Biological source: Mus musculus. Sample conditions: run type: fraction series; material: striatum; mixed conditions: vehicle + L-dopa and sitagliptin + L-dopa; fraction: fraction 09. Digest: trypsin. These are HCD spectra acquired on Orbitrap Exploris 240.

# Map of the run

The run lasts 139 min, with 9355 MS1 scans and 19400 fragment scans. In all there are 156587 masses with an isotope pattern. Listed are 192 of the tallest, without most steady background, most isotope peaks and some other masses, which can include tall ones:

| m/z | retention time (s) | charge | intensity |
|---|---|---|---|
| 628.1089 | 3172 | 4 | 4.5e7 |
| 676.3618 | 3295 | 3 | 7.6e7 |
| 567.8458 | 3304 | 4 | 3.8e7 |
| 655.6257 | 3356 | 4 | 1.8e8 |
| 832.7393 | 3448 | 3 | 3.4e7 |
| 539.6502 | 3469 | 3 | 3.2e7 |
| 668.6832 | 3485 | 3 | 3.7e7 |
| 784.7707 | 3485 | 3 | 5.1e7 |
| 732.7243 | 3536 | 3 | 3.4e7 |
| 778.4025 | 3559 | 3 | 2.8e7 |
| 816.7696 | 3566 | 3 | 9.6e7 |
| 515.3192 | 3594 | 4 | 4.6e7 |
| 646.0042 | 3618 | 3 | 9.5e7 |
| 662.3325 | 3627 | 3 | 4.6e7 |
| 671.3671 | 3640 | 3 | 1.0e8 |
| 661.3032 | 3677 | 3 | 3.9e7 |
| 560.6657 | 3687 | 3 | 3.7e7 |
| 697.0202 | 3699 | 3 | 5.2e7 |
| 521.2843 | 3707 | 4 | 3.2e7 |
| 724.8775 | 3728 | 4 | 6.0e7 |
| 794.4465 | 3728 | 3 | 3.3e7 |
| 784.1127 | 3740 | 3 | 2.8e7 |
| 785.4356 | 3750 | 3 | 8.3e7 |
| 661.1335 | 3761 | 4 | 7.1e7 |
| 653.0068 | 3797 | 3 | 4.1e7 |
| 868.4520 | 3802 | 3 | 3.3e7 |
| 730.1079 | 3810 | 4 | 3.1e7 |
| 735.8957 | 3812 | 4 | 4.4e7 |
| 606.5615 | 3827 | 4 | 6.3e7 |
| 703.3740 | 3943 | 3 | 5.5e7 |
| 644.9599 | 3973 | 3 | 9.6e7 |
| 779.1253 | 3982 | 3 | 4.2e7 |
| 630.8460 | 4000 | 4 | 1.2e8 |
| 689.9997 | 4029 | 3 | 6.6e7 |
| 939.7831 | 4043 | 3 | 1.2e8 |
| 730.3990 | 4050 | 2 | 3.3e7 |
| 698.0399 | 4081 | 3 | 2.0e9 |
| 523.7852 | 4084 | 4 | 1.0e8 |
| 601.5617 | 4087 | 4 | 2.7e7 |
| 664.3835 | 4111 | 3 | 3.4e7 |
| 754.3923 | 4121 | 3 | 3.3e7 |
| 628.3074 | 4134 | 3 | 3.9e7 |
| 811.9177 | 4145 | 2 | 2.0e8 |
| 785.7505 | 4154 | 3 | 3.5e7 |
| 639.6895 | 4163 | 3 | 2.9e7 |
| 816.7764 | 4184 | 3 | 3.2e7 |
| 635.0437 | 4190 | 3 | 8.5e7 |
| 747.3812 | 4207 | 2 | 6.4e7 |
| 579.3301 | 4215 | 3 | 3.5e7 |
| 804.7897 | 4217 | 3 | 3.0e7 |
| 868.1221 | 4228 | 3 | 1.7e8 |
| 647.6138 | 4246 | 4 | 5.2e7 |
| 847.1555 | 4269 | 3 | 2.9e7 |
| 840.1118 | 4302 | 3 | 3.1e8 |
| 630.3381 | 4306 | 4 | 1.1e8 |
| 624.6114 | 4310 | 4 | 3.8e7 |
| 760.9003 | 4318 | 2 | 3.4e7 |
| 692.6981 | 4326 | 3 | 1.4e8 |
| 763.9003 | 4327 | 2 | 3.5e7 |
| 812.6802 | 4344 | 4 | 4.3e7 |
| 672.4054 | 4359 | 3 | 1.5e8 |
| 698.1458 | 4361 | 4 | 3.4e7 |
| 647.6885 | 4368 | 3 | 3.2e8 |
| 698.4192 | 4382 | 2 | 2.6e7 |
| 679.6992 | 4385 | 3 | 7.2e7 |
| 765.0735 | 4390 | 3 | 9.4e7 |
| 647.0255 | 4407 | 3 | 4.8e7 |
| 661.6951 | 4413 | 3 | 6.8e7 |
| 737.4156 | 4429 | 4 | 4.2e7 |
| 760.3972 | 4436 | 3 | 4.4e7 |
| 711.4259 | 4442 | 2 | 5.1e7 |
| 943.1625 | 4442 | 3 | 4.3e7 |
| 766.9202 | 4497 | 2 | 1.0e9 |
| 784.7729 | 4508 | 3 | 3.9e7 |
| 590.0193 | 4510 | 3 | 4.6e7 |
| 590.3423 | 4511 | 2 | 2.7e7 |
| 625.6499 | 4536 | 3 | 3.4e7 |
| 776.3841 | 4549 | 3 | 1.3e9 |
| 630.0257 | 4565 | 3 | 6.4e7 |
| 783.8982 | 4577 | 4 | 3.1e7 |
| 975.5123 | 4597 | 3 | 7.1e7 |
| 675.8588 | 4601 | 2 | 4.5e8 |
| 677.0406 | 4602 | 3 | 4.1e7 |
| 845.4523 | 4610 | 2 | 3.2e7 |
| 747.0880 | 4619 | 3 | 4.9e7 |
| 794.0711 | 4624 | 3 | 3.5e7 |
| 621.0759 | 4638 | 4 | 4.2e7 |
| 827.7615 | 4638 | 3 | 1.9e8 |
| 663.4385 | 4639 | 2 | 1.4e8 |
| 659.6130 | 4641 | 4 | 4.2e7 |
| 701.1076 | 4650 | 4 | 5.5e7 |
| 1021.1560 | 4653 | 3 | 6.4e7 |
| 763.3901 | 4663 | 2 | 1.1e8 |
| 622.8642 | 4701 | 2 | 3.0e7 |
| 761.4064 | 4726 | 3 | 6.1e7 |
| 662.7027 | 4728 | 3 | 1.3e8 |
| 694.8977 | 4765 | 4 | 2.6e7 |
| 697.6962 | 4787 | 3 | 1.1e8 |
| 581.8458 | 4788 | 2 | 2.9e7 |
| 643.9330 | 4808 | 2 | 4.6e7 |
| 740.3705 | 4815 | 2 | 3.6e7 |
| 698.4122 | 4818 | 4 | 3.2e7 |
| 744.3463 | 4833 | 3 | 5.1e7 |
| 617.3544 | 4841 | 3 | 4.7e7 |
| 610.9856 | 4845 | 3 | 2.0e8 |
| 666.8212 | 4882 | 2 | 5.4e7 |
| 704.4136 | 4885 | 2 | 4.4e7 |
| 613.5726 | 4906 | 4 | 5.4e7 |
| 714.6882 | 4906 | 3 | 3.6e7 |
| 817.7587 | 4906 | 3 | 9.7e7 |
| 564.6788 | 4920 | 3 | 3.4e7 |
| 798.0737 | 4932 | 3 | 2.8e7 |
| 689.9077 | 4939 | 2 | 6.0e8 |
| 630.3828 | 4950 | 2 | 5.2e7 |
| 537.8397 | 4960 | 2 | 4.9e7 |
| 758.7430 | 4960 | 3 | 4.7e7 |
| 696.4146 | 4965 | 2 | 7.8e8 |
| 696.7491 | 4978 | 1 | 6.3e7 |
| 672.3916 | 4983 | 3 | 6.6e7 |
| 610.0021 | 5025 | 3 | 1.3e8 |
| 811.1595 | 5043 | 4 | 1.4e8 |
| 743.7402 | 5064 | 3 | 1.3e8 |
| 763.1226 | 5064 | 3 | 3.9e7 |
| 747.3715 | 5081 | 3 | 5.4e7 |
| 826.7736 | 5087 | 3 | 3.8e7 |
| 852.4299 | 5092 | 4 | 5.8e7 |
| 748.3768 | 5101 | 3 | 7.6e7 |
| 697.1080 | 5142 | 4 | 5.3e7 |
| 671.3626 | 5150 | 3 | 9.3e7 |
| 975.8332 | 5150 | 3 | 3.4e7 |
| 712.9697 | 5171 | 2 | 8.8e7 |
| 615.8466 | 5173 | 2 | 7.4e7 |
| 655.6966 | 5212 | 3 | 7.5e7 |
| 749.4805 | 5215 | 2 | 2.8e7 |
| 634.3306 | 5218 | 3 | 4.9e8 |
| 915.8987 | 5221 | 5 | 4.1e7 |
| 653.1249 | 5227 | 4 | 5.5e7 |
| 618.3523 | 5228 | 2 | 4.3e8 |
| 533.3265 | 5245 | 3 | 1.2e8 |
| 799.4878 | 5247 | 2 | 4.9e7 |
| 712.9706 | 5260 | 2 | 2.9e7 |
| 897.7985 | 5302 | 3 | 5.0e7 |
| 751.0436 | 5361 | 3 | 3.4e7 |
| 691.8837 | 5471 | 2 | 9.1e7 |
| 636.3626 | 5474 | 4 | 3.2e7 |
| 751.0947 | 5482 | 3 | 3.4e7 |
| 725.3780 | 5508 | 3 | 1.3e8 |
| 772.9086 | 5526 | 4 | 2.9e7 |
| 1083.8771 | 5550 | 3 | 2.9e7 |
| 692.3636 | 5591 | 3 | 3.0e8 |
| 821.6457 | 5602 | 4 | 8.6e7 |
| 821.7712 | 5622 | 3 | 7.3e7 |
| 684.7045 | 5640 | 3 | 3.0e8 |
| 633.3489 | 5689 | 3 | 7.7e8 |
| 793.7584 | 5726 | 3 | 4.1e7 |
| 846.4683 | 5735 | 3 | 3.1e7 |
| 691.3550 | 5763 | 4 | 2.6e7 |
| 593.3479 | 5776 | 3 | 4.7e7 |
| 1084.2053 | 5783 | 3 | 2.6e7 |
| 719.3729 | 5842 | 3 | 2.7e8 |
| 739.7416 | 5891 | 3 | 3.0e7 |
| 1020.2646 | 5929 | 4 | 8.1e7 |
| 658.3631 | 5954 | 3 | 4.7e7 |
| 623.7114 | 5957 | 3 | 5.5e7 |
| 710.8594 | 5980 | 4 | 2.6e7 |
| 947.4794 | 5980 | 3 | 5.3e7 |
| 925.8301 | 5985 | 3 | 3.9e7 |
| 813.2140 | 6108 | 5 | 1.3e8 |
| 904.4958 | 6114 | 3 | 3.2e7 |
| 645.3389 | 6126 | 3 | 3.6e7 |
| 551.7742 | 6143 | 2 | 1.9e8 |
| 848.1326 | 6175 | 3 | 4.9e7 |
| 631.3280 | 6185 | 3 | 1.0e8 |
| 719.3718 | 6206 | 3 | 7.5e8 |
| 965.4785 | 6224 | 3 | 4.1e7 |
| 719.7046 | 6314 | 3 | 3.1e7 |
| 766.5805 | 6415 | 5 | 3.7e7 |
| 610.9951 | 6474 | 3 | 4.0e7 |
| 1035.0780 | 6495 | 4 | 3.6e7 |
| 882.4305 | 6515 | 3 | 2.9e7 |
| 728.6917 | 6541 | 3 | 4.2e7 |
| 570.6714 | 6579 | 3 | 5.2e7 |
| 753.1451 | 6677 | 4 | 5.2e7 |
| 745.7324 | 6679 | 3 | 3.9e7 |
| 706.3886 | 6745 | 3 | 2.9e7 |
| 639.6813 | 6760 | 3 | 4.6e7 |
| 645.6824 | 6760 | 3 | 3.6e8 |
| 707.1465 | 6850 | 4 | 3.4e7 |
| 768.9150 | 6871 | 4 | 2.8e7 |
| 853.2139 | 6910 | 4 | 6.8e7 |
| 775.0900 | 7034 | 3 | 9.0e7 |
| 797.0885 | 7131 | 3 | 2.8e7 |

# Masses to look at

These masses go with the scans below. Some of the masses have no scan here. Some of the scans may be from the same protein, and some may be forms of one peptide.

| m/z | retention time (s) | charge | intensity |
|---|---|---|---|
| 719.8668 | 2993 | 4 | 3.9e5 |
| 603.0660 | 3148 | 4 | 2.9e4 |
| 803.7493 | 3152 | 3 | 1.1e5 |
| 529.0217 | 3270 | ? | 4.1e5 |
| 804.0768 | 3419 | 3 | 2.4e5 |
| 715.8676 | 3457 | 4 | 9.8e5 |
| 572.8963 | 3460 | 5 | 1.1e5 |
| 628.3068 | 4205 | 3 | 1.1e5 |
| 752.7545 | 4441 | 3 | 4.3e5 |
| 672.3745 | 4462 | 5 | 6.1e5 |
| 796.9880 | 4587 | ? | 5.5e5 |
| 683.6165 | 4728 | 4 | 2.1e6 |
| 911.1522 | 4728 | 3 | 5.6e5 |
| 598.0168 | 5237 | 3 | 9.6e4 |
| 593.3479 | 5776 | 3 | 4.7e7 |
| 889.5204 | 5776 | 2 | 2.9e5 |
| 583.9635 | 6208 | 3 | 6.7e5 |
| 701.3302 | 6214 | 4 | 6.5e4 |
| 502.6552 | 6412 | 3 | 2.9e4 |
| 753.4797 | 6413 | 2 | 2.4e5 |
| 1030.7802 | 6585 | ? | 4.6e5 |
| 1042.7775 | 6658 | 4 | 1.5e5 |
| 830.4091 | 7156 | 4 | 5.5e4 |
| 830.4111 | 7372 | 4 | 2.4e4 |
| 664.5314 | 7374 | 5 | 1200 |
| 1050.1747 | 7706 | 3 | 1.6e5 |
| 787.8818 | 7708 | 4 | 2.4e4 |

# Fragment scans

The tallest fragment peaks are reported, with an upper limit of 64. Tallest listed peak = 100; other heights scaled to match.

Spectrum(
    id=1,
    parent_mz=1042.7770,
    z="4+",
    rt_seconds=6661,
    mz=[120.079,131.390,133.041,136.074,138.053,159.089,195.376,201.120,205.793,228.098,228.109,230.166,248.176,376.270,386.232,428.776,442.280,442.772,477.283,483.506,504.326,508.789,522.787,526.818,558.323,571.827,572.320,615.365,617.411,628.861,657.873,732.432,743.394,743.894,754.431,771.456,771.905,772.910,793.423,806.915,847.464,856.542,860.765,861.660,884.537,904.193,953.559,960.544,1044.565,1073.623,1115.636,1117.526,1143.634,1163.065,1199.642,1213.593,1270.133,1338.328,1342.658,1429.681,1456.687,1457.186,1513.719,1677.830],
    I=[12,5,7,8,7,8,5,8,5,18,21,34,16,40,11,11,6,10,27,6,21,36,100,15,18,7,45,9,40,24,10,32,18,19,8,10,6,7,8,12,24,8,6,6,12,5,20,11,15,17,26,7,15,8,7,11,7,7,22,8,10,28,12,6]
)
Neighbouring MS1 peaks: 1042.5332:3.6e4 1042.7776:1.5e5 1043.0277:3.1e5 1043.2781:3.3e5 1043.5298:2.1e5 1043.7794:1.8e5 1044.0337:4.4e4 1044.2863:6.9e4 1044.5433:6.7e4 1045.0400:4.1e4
Ions assigned: y1 +K[TMT6plex] 376.270, y2 +Q 504.326, y3 +L 617.411, y4 +D 732.432, y5 +N[Deamidated] 847.464, y6 +L 960.544, y7 +L 1073.623, y12 1677.830, y18(2+) 1163.065, y19(2+) +T 1213.593, y20(2+) +L 1270.133, y25(2+) 1456.687, b5 771.456, b5(2+) 386.232, b6 +L 884.537, b6(2+) 442.772, b7 +C[Carbamidomethyl] 1044.565, b7(2+) 522.787, b8 +V 1143.634, b8(2+) 572.320, b9(2+) +I 628.861, b12(2+) +GGD 743.394, b13(2+) +G 771.905, b5-NH3 754.431, a6 856.542, a8 1115.636, int(SL) 201.120, F immonium 120.079, C(cam) immonium 133.041, W immonium 159.089, cleaved tag 230.166, b12(2+) isotope 743.894, y25(2+) isotope 1457.186
Top candidate: [TMT6plex]-RGITNLC[Carbamidomethyl]VIGGDGSLTGADTFRSEWSDLLN[Deamidated]DLQK[TMT6plex] [99%]
From: ATP-dependent 6-phosphofructokinase, muscle type (Pfkm, P47857)

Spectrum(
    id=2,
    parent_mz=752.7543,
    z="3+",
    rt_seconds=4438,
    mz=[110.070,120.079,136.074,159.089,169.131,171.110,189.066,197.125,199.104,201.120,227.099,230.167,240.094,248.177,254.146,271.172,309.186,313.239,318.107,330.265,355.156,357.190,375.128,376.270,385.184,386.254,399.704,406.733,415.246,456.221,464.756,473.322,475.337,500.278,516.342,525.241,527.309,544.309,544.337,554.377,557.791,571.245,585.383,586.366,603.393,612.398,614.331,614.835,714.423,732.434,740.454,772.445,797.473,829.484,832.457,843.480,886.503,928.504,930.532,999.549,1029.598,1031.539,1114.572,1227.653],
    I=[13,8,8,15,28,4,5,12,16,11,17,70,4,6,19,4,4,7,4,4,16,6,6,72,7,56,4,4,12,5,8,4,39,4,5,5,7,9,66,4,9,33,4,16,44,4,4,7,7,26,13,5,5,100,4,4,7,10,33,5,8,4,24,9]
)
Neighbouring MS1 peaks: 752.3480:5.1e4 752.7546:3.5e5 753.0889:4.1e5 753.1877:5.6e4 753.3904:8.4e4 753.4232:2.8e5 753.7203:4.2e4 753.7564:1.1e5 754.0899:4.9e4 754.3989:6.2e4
Ions assigned: y1 +K[TMT6plex] 376.270, y2 +V 475.337, y3 +Q 603.393, y4 +E 732.434, y5 +P 829.484, y5(2+) 415.246, y6 +T 930.532, y7 +V 1029.598, b2 +WK[TMT6plex] 544.337, b4 +PV 740.454, b5 +G 797.473, b6(2+) +M 464.756, b7 +A 999.549, b7(2+) 500.278, b8 +D 1114.572, b8(2+) 557.791, b9 +L 1227.653, b9(2+) 614.331, y3-H2O 585.383, y3-NH3 586.366, y4-H2O 714.423, y5-NH3(2+) 406.733, b2-NH3 527.309, a2 516.342, int(PV-CO) 169.131, int(TP-CO) 171.110, int(GM) 189.066, int(PV) 197.125, int(TP) 199.104, int(VT) 201.120, int(PE) 227.099, int(PVG) 254.146, int(MAD) 318.107, int(PEQ) 355.156, int(GMAD) 375.128, int(PVGM) 385.184, int(PVGMA) 456.221, int(K[TMT6plex]PV) 554.377, int(PVGMAD) 571.245, W immonium 159.089, cleaved tag 230.167
Top candidate: WK[TMT6plex]PVGMADLVTPEQVK[TMT6plex] [99%]
From: Auxilin (Dnajc6, Q80TZ3)

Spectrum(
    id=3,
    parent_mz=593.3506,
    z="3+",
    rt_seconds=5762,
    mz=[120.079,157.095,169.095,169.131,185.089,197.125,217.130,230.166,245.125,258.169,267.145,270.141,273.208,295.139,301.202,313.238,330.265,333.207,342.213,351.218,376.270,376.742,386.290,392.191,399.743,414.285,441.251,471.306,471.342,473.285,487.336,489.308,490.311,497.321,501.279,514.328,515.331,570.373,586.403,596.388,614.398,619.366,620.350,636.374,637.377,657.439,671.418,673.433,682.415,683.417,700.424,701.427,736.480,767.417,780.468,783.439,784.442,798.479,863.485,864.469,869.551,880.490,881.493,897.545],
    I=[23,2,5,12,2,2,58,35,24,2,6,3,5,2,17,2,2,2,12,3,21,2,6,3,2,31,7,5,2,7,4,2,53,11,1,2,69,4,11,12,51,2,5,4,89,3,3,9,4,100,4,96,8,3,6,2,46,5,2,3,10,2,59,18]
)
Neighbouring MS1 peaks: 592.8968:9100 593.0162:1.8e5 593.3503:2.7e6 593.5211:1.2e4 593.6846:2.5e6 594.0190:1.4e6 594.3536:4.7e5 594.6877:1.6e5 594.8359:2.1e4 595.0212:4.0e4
Ions assigned: y1 +K[TMT6plex] 376.270, y2 +N 490.311, y3 +F 637.377, y4 +F 784.442, y5 +P 881.493, y5(2+) 441.251, b1 +[TMT6plex]-A 301.202, b2 +I 414.285, b3 +T 515.331, b4 +V 614.398, b5 +S 701.427, b6 +P 798.479, b7 +V 897.545, y2-NH3 473.285, y3-H2O 619.366, y3-NH3 620.350, y4-NH3 767.417, y5-NH3 864.469, b3-H2O 497.321, b4-H2O 596.388, b5-H2O 683.417, b6-H2O 780.468, a1 273.208, a2 386.290, a3 487.336, a4 586.403, a5 673.433, a7 869.551, int(SP-CO) 157.095, int(PV-CO) 169.131, int(SP) 185.089, int(PV) 197.125, int(PF-CO) 217.130, int(PF) 245.125, int(FF-CO) 267.145, int(FF) 295.139, int(PFF) 392.191, F immonium 120.079, cleaved tag 230.166
Top candidate: [TMT6plex]-AITVSPVPFFNK[TMT6plex] [99%]
From: Auxilin (Dnajc6, Q80TZ3)

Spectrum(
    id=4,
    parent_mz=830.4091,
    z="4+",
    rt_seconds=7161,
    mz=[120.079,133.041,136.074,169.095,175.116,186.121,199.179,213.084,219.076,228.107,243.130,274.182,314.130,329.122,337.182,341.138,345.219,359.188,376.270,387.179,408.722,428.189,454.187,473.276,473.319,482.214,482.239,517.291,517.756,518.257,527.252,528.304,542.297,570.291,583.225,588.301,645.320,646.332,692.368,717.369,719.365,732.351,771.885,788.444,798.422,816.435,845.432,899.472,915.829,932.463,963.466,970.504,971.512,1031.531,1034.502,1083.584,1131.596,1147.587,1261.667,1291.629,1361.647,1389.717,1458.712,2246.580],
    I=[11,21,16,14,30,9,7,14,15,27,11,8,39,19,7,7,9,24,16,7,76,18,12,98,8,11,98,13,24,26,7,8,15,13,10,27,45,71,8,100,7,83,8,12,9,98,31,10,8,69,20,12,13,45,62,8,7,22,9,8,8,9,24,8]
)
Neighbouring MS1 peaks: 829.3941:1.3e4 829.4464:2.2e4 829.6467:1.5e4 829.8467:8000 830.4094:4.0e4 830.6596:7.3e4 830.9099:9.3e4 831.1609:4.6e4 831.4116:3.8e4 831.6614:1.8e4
Ions assigned: y1 +R 175.116, y2 +V 274.182, y3 +A 345.219, y4 +Q 473.276, y5 +N[Deamidated] 588.301, y6 +G 645.320, y7 +S 732.351, y8 +L 845.432, y9 +S 932.463, y10 +V 1031.531, y14 1458.712, b3 +[TMT6plex]-MGV 517.291, b4 +E 646.332, b5 +A 717.369, b6 +V 816.435, b7 +M[Oxidation] 963.466, b8 +A 1034.502, b9 +L 1147.587, b11 +LE 1389.717, b6-H2O 798.422, b7-CH4SO 899.472, b8-CH4SO 970.504, b9-CH4SO 1083.584, a6 788.444, int(PA) 169.095, int(PD) 213.084, int(M[Oxidation]A) 219.076, int(LE) 243.130, int(TPD) 314.130, int(PAC[Carbamidomethyl]) 329.122, int(PAC[Carbamidomethyl]V) 428.189, int(PDTPA) 482.214, int(PAC[Carbamidomethyl]VV) 527.252, C(cam) immonium 133.041, b8-CH4SO isotope 971.512
Top candidate: [TMT6plex]-MGVEAVM[Oxidation]ALLEGTPDTPAC[Carbamidomethyl]VVSLSGN[Deamidated]QAVR [98%]
From: ATP-dependent 6-phosphofructokinase, muscle type (Pfkm, P47857)

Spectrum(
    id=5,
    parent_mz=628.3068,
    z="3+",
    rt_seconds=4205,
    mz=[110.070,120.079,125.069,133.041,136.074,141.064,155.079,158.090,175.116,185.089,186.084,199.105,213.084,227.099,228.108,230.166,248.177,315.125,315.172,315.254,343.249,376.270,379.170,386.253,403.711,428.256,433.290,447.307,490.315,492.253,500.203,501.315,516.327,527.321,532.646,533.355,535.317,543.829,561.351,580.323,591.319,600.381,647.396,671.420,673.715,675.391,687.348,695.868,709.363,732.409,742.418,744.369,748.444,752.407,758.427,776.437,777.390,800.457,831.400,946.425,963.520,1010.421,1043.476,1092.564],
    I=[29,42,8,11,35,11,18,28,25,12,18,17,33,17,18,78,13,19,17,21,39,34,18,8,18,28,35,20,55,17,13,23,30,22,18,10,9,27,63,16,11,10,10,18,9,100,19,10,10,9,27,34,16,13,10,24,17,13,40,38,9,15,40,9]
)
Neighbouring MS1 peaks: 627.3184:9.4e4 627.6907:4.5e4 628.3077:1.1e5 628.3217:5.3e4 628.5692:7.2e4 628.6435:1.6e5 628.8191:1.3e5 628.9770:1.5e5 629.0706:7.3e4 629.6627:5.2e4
Ions assigned: y1 +R 175.116, y3 +GM[Oxidation] 379.170, y4 +L 492.253, y5 +V 591.319, y9 1010.421, b1 +[TMT6plex]-I 343.249, b2 +F 490.315, b3 +A 561.351, b4 +N 675.391, b5 +T 776.437, y1-NH3 158.090, y3-CH4SO 315.172, y4-CH4SO 428.256, y5-CH4SO 527.321, y6-CH4SO 687.348, y7-CH4SO 744.369, y8-CH4SO 831.400, y9-CH4SO 946.425, y10-CH4SO 1043.476, b5-H2O 758.427, a1 315.254, a3 533.355, a4 647.396, a5 748.444, F immonium 120.079, C(cam) immonium 133.041, cleaved tag 230.166
Top candidate: [TMT6plex]-IFANTPDSGC[Carbamidomethyl]VLGM[Oxidation]R [99%]
From: ATP-dependent 6-phosphofructokinase, muscle type (Pfkm, P47857)

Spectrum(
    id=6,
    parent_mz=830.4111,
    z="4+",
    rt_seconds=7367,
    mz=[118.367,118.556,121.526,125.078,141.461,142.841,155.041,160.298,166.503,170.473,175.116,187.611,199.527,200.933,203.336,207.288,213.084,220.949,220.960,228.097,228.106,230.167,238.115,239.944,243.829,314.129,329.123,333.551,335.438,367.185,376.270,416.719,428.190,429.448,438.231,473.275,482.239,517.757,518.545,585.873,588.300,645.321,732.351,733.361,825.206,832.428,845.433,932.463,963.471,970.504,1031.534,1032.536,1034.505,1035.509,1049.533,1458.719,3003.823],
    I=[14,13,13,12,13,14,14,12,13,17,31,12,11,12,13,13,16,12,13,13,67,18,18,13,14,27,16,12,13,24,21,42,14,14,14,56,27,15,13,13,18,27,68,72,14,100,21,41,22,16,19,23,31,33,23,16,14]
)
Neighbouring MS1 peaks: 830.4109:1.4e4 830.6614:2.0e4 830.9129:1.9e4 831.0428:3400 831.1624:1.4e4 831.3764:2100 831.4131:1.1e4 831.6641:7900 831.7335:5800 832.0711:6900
The same precursor as scan 4, but 3 min later. A modification may sit on another residue here, which would move the fragments between the two sites. The peaks in common include scan 4's y4, y5, y6, y7, y8, y9, y10 and y14.
Ions assigned: y1 +R 175.116, y4 +QAV 473.275, y5 +N[Deamidated] 588.300, y6 +G 645.321, y7 +S 732.351, y8 +L 845.433, y9 +S 932.463, y10 +V 1031.534, y14 1458.719, b5 733.361, b6 +V 832.428, b7 +M 963.471, b8 +A 1034.505, b8-CH4SO 970.504, int(PD) 213.084, int(TPD) 314.129, int(PAC[Carbamidomethyl]) 329.123, int(PAC[Carbamidomethyl]V) 428.190, cleaved tag 230.167, y10 isotope 1032.536, b8 isotope 1035.509
Top candidate: [TMT6plex]-M[Oxidation]GVEAVMALLEGTPDTPAC[Carbamidomethyl]VVSLSGN[Deamidated]QAVR [90%]
From: ATP-dependent 6-phosphofructokinase, muscle type (Pfkm, P47857)

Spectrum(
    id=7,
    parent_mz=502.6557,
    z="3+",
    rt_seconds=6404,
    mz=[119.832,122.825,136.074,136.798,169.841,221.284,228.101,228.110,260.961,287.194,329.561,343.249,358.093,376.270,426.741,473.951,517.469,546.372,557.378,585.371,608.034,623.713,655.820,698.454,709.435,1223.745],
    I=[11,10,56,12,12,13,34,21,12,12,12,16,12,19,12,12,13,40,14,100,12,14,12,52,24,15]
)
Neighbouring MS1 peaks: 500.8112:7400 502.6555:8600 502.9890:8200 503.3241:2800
Ions assigned: y1 +K[TMT6plex] 376.270, y3 +GI 546.372, y4 +Y 709.435, b1 +[TMT6plex]-L 343.249, b3 +LE 585.371, b4 +L 698.454, a3 557.378, Y immonium 136.074
Top candidate: [TMT6plex]-LLELVYGIK[TMT6plex] [99%]
From: Immunity-related GTPase family M protein 1 (Irgm1, Q60766)

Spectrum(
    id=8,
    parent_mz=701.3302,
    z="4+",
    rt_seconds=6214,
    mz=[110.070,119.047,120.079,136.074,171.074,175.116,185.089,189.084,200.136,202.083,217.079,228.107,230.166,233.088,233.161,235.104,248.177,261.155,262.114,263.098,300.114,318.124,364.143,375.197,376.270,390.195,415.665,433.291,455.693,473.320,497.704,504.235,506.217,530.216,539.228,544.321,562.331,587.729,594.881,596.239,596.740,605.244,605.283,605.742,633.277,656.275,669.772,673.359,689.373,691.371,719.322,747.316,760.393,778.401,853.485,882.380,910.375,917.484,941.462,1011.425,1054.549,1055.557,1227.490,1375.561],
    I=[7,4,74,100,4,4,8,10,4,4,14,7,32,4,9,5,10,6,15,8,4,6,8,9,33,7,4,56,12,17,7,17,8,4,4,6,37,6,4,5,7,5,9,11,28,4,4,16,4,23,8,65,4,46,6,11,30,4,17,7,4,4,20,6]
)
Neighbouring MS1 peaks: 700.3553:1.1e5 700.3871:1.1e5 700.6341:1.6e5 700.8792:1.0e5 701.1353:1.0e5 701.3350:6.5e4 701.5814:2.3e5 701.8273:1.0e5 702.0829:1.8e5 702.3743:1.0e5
Ions assigned: y1 +K[TMT6plex] 376.270, y2 +G 433.291, y3 +E 562.331, y4 +E 691.371, y5 +S 778.401, y6 +Y 941.462, y7 +L 1054.549, b1 +[TMT6plex]-C[Carbamidomethyl] 390.195, b2 +N 504.235, b3 +E 633.277, b4 +N 747.316, b5 +Y 910.375, b6 +T 1011.425, b8 +TD 1227.490, y3-H2O 544.321, y4-H2O 673.359, y5-H2O 760.393, a3 605.283, a4 719.322, a5 882.380, int(TD-CO) 189.084, int(TD) 217.079, int(FI-CO) 233.161, int(DF-CO) 235.104, int(FI) 261.155, int(FN) 262.114, int(DF) 263.098, int(TTD-H2O) 300.114, int(TTD) 318.124, int(TDF) 364.143, int(IFN) 375.197, F immonium 120.079, Y immonium 136.074, cleaved tag 230.166, y7 isotope 1055.557
Top candidate: [TMT6plex]-C[Carbamidomethyl]NENYTTDFIFNLYSEEGK[TMT6plex] [99%]
From: ATP-dependent 6-phosphofructokinase, muscle type (Pfkm, P47857)

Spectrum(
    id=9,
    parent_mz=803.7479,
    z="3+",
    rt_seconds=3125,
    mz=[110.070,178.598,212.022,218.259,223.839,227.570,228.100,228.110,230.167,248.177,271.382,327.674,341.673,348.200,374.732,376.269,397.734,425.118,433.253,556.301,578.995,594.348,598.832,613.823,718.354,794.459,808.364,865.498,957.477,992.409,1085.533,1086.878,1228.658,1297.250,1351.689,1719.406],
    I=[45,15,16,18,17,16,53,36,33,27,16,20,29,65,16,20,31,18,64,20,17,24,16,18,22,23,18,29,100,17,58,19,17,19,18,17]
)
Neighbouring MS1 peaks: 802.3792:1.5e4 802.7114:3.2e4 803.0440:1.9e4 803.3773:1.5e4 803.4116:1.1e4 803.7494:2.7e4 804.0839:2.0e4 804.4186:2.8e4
Ions assigned: y7 718.354, y10 +PAA 957.477, y12 +GA 1085.533, b4 594.348, b5(2+) +T 348.200, b6 +V 794.459, b6(2+) 397.734, b7 +A 865.498, b7(2+) 433.253, b9(2+) +VM[Oxidation] 556.301, H immonium 110.070, cleaved tag 230.167
Top candidate: [TMT6plex]-GGLHTVAVM[Oxidation]NVGAPAAGMNAAVR [90%]
From: ATP-dependent 6-phosphofructokinase, muscle type (Pfkm, P47857)

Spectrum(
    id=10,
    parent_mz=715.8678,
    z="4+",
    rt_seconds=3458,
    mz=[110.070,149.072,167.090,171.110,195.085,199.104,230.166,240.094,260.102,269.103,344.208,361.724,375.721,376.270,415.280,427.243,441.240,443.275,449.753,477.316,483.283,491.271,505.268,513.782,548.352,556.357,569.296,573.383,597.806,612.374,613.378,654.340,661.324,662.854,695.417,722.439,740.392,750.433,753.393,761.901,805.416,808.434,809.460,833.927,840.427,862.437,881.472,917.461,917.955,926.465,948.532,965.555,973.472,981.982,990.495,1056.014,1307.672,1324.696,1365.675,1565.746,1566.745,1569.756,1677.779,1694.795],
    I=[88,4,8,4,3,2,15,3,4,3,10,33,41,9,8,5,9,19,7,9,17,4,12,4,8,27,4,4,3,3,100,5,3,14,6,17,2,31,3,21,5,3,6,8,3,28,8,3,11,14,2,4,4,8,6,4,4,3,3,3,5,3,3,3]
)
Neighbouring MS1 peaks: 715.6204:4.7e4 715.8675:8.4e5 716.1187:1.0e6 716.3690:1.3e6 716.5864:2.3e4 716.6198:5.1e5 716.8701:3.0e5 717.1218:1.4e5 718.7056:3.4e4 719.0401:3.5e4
Ions assigned: y1 +K[TMT6plex] 376.270, y2 +T 477.316, y3 +A 548.352, y4 +F 695.417, y5 +N 809.460, y6 +R 965.555, y6(2+) 483.283, y9 +PFD 1324.696, y9(2+) 662.854, y11(2+) +PT 761.901, y12(2+) +S 805.416, y13(2+) +G 833.927, y14(2+) +G 862.437, y15(2+) +Q 926.465, y16(2+) +Q 990.495, y17(2+) +M 1056.014, b1 +[TMT6plex]-N 344.208, b2 +V 443.275, b3 +L 556.357, b4 +G 613.378, b5 +H 750.433, b5(2+) 375.721, b6 +M 881.472, b6(2+) 441.240, b7(2+) +Q 505.268, b8(2+) +Q 569.296, b9(2+) +G 597.806, y6-NH3 948.532, y9-NH3 1307.672, y9-NH3(2+) 654.340, y11-NH3(2+) 753.393, y15-H2O(2+) 917.461, y15-NH3(2+) 917.955, y16-NH3(2+) 981.982, b11-NH3(2+) 661.324, a2 415.280, a5 722.439, int(GH-CO) 167.090, int(LG) 171.110, int(GH) 195.085, int(PT) 199.104, int(MQ) 260.102, int(HM) 269.103, H immonium 110.070, cleaved tag 230.166
Top candidate: [TMT6plex]-NVLGHMQQGGSPTPFDRNFATK[TMT6plex] [99%]
From: ATP-dependent 6-phosphofructokinase, muscle type (Pfkm, P47857)

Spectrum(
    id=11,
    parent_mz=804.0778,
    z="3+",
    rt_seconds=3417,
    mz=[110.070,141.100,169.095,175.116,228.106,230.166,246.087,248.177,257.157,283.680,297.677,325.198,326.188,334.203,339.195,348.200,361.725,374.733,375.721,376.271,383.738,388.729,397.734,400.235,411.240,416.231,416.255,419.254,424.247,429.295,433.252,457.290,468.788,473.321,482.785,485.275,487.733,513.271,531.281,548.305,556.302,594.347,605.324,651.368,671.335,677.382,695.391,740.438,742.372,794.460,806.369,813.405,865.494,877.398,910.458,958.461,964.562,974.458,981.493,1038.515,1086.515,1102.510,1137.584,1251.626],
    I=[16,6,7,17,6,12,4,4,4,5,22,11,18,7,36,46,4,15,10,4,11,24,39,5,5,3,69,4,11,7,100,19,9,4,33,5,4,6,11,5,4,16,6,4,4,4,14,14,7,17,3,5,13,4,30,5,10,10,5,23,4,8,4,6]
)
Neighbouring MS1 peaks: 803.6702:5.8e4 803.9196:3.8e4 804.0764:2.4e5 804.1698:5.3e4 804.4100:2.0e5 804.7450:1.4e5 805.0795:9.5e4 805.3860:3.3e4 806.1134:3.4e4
Compared with scan 9, this peptide measures about 0.99 Da heavier. The peaks in common include scan 9's b4, b5(2+), b6, b6(2+), b7 and b7(2+).
Ions assigned: y1 +R 175.116, y4 +AAV 416.255, y5 +N[Deamidated] 531.281, y8 +AGM[Oxidation] 806.369, y9 +A 877.398, y10 +P 974.458, y10(2+) 487.733, y12 +GA 1102.510, b3 +[TMT6plex]-GGL 457.290, b4 +H 594.347, b4(2+) 297.677, b5 +T 695.391, b5(2+) 348.200, b6 +V 794.460, b6(2+) 397.734, b7 +A 865.494, b7(2+) 433.252, b8 +V 964.562, b8(2+) 482.785, b9(2+) +M 548.305, b10(2+) +N 605.324, y2-NH3 257.157, y7-CH4SO 671.335, y8-CH4SO 742.372, y9-CH4SO 813.405, y10-CH4SO 910.458, y11-CH4SO 981.493, y12-CH4SO 1038.515, y13-CH4SO 1137.584, y14-CH4SO 1251.626, b5-H2O 677.382, b5-H2O(2+) 339.195, b6-H2O(2+) 388.729, b7-H2O(2+) 424.247, a3 429.295, int(AP-CO) 141.100, int(AP) 169.095, int(MN) 246.087, H immonium 110.070, cleaved tag 230.166
Top candidate: [TMT6plex]-GGLHTVAVMNVGAPAAGM[Oxidation]N[Deamidated]AAVR [99%]
From: ATP-dependent 6-phosphofructokinase, muscle type (Pfkm, P47857)

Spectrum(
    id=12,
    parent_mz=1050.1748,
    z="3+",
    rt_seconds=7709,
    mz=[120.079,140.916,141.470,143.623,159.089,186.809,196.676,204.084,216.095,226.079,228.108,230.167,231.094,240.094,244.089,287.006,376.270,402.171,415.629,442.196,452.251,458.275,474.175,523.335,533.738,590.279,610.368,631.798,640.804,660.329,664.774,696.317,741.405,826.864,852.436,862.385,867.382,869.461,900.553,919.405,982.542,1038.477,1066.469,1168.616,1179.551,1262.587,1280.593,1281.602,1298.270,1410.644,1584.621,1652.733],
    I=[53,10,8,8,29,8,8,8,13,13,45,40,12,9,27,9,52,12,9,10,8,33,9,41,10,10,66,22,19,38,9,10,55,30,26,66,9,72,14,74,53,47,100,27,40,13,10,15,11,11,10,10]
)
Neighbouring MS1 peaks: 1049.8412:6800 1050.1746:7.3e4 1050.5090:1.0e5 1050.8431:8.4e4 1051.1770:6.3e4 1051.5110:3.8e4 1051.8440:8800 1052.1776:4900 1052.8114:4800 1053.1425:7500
Ions assigned: y1 +K[TMT6plex] 376.270, y2 +F 523.335, y3 +S 610.368, y4 +M 741.405, y5 +Q 869.461, y6 +I 982.542, y7 +W 1168.616, b2 +[TMT6plex]-ID 458.275, b4 +SD 660.329, b6 +SD 862.385, b7 +G 919.405, b8 +F 1066.469, b9 +L 1179.551, b10 +T 1280.593, b13 +ENE 1652.733, y5-NH3 852.436, b10-H2O 1262.587, a8 1038.477, int(SQ) 216.095, int(EN-H2O) 226.079, int(TE) 231.094, int(EN) 244.089, int(SQW) 402.171, int(TENE) 474.175, F immonium 120.079, W immonium 159.089, cleaved tag 230.167, b10 isotope 1281.602
Top candidate: [TMT6plex]-IDSDSDGFLTENELSQWIQMSFK[TMT6plex] [99%]
From: Reticulocalbin-2 (Rcn2, Q8BP92)

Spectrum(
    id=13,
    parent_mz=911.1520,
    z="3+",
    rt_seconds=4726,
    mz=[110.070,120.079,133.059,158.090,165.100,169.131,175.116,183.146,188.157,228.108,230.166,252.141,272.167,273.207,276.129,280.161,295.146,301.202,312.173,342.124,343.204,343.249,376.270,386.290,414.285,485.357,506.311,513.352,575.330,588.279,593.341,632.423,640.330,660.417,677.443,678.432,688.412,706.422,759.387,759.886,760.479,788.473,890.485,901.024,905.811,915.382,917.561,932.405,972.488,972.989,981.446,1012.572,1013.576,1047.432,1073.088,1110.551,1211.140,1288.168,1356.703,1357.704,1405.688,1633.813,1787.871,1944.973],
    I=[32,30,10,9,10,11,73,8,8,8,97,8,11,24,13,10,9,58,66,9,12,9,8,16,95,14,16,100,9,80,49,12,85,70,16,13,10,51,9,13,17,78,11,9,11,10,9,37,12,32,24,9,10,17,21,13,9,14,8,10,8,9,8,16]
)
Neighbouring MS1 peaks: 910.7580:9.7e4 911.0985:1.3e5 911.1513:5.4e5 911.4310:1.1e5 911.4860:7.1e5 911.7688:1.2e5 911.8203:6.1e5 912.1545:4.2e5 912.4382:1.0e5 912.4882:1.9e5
Ions assigned: y1 +R 175.116, y2 +H 312.173, y4 +FE 588.279, y7 +QTD 932.405, y8 +D 1047.432, y10(2+) +LK[TMT6plex] 759.387, y14(2+) 972.488, b1 +[TMT6plex]-A 301.202, b2 +L 414.285, b3 +V 513.352, b4 +F 660.417, b5 +Q 788.473, y1-NH3 158.090, y2-NH3 295.146, y7-NH3 915.382, a1 273.207, a2 386.290, a3 485.357, a4 632.423, a5 760.479, int(FQ) 276.129, H immonium 110.070, F immonium 120.079, cleaved tag 230.166, y10(2+) isotope 759.886
Top candidate: [TMT6plex]-ALVFQPVTELK[TMT6plex]DQTDFEHR [99%]
From: ATP-dependent 6-phosphofructokinase, muscle type (Pfkm, P47857)

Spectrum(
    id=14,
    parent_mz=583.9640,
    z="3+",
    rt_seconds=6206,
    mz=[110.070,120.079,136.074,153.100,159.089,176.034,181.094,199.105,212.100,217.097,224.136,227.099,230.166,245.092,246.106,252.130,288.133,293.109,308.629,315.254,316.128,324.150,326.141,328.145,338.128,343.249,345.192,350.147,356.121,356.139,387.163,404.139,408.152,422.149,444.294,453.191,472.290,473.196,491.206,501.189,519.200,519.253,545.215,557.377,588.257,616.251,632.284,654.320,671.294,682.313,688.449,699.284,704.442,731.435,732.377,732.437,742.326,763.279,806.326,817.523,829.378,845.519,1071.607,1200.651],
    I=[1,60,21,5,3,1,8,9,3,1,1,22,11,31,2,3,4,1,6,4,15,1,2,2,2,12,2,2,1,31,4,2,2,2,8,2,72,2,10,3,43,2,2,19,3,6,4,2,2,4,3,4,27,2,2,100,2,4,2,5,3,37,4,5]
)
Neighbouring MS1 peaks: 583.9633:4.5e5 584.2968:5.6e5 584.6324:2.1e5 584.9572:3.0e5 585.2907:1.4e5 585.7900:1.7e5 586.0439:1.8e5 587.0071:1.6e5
Ions assigned: -
Top candidate: unassigned

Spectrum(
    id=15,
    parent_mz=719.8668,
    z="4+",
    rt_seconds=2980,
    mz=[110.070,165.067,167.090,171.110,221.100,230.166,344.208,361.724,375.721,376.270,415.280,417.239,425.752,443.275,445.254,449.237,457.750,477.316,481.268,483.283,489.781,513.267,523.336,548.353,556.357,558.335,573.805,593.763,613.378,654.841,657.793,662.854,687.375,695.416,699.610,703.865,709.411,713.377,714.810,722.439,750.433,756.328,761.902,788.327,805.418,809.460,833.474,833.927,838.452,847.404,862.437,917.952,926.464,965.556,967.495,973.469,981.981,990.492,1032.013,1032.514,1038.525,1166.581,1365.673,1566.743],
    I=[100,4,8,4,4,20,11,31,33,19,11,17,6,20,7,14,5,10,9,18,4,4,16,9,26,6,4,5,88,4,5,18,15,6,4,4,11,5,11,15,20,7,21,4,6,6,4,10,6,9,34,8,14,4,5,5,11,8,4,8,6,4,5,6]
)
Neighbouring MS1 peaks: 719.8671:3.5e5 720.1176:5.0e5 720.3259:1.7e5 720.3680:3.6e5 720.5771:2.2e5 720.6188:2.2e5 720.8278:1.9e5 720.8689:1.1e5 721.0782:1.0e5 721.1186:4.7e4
Compared with scan 10, this peptide measures about 16.00 Da heavier. Recurring here: scan 10's y6(2+), y9(2+), y11(2+), y12(2+), y13(2+), y14(2+), y15(2+) and y16(2+). Shifted by that mass, divided by the ion's charge: that scan's b6(2+) to 449.237, b7(2+) to 513.267.
Ions assigned: y1 +K[TMT6plex] 376.270, y2 +T 477.316, y3 +A 548.353, y4 +F 695.416, y5 +N 809.460, y6 +R 965.556, y6(2+) 483.283, y9(2+) +PFD 662.854, y10(2+) +T 713.377, y11(2+) +P 761.902, y12(2+) +S 805.418, y13(2+) +G 833.927, y14(2+) +G 862.437, y15(2+) +Q 926.464, y16(2+) +Q 990.492, b1 +[TMT6plex]-N 344.208, b2 +V 443.275, b3 +L 556.357, b4 +G 613.378, b5 +H 750.433, b5(2+) 375.721, b6(2+) +M[Oxidation] 449.237, b7(2+) +Q 513.267, y15-NH3(2+) 917.952, y16-NH3(2+) 981.981, b6-CH4SO 833.474, a2 415.280, a5 722.439, p-CH4SO(4+) 703.865, int(LG) 171.110, H immonium 110.070, cleaved tag 230.166
Top candidate: [TMT6plex]-NVLGHM[Oxidation]QQGGSPTPFDRNFATK[TMT6plex] [99%]
From: ATP-dependent 6-phosphofructokinase, muscle type (Pfkm, P47857)
Looks chimeric with: [TMT6plex]-SQLEC[Carbamidomethyl]HSDQNM[Oxidation]HQAEEWFK[TMT6plex], 4+, precursor 720.33. Ions: b2 445.254, y2 523.336, b3 558.335, b4 687.375, y3 709.411, y4 838.452, b5 847.404, y5 967.495, y6 1038.525, y7 1166.581

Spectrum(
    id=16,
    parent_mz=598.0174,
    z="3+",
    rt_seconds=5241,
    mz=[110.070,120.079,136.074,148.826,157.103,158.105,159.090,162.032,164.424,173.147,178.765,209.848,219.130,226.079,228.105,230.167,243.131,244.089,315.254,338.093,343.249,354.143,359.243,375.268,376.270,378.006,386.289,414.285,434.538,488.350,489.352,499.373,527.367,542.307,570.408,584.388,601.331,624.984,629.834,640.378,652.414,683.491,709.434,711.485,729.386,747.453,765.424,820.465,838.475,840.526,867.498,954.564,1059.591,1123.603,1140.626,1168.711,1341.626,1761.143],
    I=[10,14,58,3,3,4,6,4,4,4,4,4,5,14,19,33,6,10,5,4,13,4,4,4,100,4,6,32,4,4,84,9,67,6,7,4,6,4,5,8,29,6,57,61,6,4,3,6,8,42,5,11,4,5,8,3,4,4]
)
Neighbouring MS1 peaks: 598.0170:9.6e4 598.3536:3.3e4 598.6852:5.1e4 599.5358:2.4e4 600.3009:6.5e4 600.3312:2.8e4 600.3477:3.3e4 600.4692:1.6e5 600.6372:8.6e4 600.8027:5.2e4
Ions assigned: y1 +K[TMT6plex] 376.270, y2 +I 489.352, y3 +Y 652.414, y4 +G 709.434, y5 +E 838.475, b1 +[TMT6plex]-L 343.249, b2 +A 414.285, b3 +L 527.367, b5 +AL 711.485, b6 +E 840.526, b7 +N 954.564, b9 +EG 1140.626, y1-NH3 359.243, y5-H2O 820.465, b9-NH3 1123.603, a1 315.254, a2 386.289, a3 499.373, a5 683.491, int(EN-H2O) 226.079, int(LE) 243.131, int(EN) 244.089, Y immonium 136.074, cleaved tag 230.167
Top candidate: [TMT6plex]-LALALENEGYIK[TMT6plex] [99%]
From: Serine/threonine-protein phosphatase 4 regulatory subunit 3B (Ppp4r3b, Q922R5) (or a close relative)

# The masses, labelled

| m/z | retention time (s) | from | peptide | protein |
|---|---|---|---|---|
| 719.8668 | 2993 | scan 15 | [TMT6plex]-NVLGHM[Oxidation]QQGGSPTPFDRNFATK[TMT6plex] | Pfkm |
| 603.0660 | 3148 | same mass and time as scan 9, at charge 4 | [TMT6plex]-GGLHTVAVM[Oxidation]NVGAPAAGMNAAVR | Pfkm |
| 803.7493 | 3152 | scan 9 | [TMT6plex]-GGLHTVAVM[Oxidation]NVGAPAAGMNAAVR | Pfkm |
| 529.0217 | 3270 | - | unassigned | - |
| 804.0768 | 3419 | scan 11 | [TMT6plex]-GGLHTVAVMNVGAPAAGM[Oxidation]N[Deamidated]AAVR | Pfkm |
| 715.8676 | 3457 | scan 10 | [TMT6plex]-NVLGHMQQGGSPTPFDRNFATK[TMT6plex] | Pfkm |
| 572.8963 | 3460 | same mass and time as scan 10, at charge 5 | [TMT6plex]-NVLGHMQQGGSPTPFDRNFATK[TMT6plex] | Pfkm |
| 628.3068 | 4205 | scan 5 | [TMT6plex]-IFANTPDSGC[Carbamidomethyl]VLGM[Oxidation]R | Pfkm |
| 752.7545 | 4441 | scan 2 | WK[TMT6plex]PVGMADLVTPEQVK[TMT6plex] | Dnajc6 |
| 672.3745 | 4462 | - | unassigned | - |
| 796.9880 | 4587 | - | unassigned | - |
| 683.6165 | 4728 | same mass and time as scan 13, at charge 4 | [TMT6plex]-ALVFQPVTELK[TMT6plex]DQTDFEHR | Pfkm |
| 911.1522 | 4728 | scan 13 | [TMT6plex]-ALVFQPVTELK[TMT6plex]DQTDFEHR | Pfkm |
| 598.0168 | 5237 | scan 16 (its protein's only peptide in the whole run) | [TMT6plex]-LALALENEGYIK[TMT6plex] | Ppp4r3b (or a close relative) (rests on one peptide) |
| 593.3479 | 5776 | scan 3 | [TMT6plex]-AITVSPVPFFNK[TMT6plex] | Dnajc6 |
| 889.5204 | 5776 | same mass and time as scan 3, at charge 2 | [TMT6plex]-AITVSPVPFFNK[TMT6plex] | Dnajc6 |
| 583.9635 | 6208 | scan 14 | unassigned | - |
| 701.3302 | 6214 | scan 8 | [TMT6plex]-C[Carbamidomethyl]NENYTTDFIFNLYSEEGK[TMT6plex] | Pfkm |
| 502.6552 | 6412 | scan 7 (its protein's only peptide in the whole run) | [TMT6plex]-LLELVYGIK[TMT6plex] | Irgm1 (rests on one peptide) |
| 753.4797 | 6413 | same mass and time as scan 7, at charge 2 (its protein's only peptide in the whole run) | [TMT6plex]-LLELVYGIK[TMT6plex] | Irgm1 (rests on one peptide) |
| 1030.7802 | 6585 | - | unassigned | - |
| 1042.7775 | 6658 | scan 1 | [TMT6plex]-RGITNLC[Carbamidomethyl]VIGGDGSLTGADTFRSEWSDLLN[Deamidated]DLQK[TMT6plex] | Pfkm |
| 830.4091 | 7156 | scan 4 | [TMT6plex]-MGVEAVM[Oxidation]ALLEGTPDTPAC[Carbamidomethyl]VVSLSGN[Deamidated]QAVR | Pfkm |
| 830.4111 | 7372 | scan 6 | [TMT6plex]-M[Oxidation]GVEAVMALLEGTPDTPAC[Carbamidomethyl]VVSLSGN[Deamidated]QAVR | Pfkm |
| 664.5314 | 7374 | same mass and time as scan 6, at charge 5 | [TMT6plex]-M[Oxidation]GVEAVMALLEGTPDTPAC[Carbamidomethyl]VVSLSGN[Deamidated]QAVR | Pfkm |
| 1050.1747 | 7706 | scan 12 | [TMT6plex]-IDSDSDGFLTENELSQWIQMSFK[TMT6plex] | Rcn2 |
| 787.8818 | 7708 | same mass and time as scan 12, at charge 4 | [TMT6plex]-IDSDSDGFLTENELSQWIQMSFK[TMT6plex] | Rcn2 |

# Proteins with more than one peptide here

- Scans 1, 4, 5, 6, 8, 9, 10, 11, 13 and 15: 7 peptides of ATP-dependent 6-phosphofructokinase, muscle type (Pfkm, P47857). These scans cover residues 108-141, 316-345, 398-420, 631-649, 657-678, 700-714 and 717-735 of its 780 residues.
- Scans 2 and 3: 2 peptides of Auxilin (Dnajc6, Q80TZ3). These scans cover residues 260-271 and 876-891 of its 938 residues.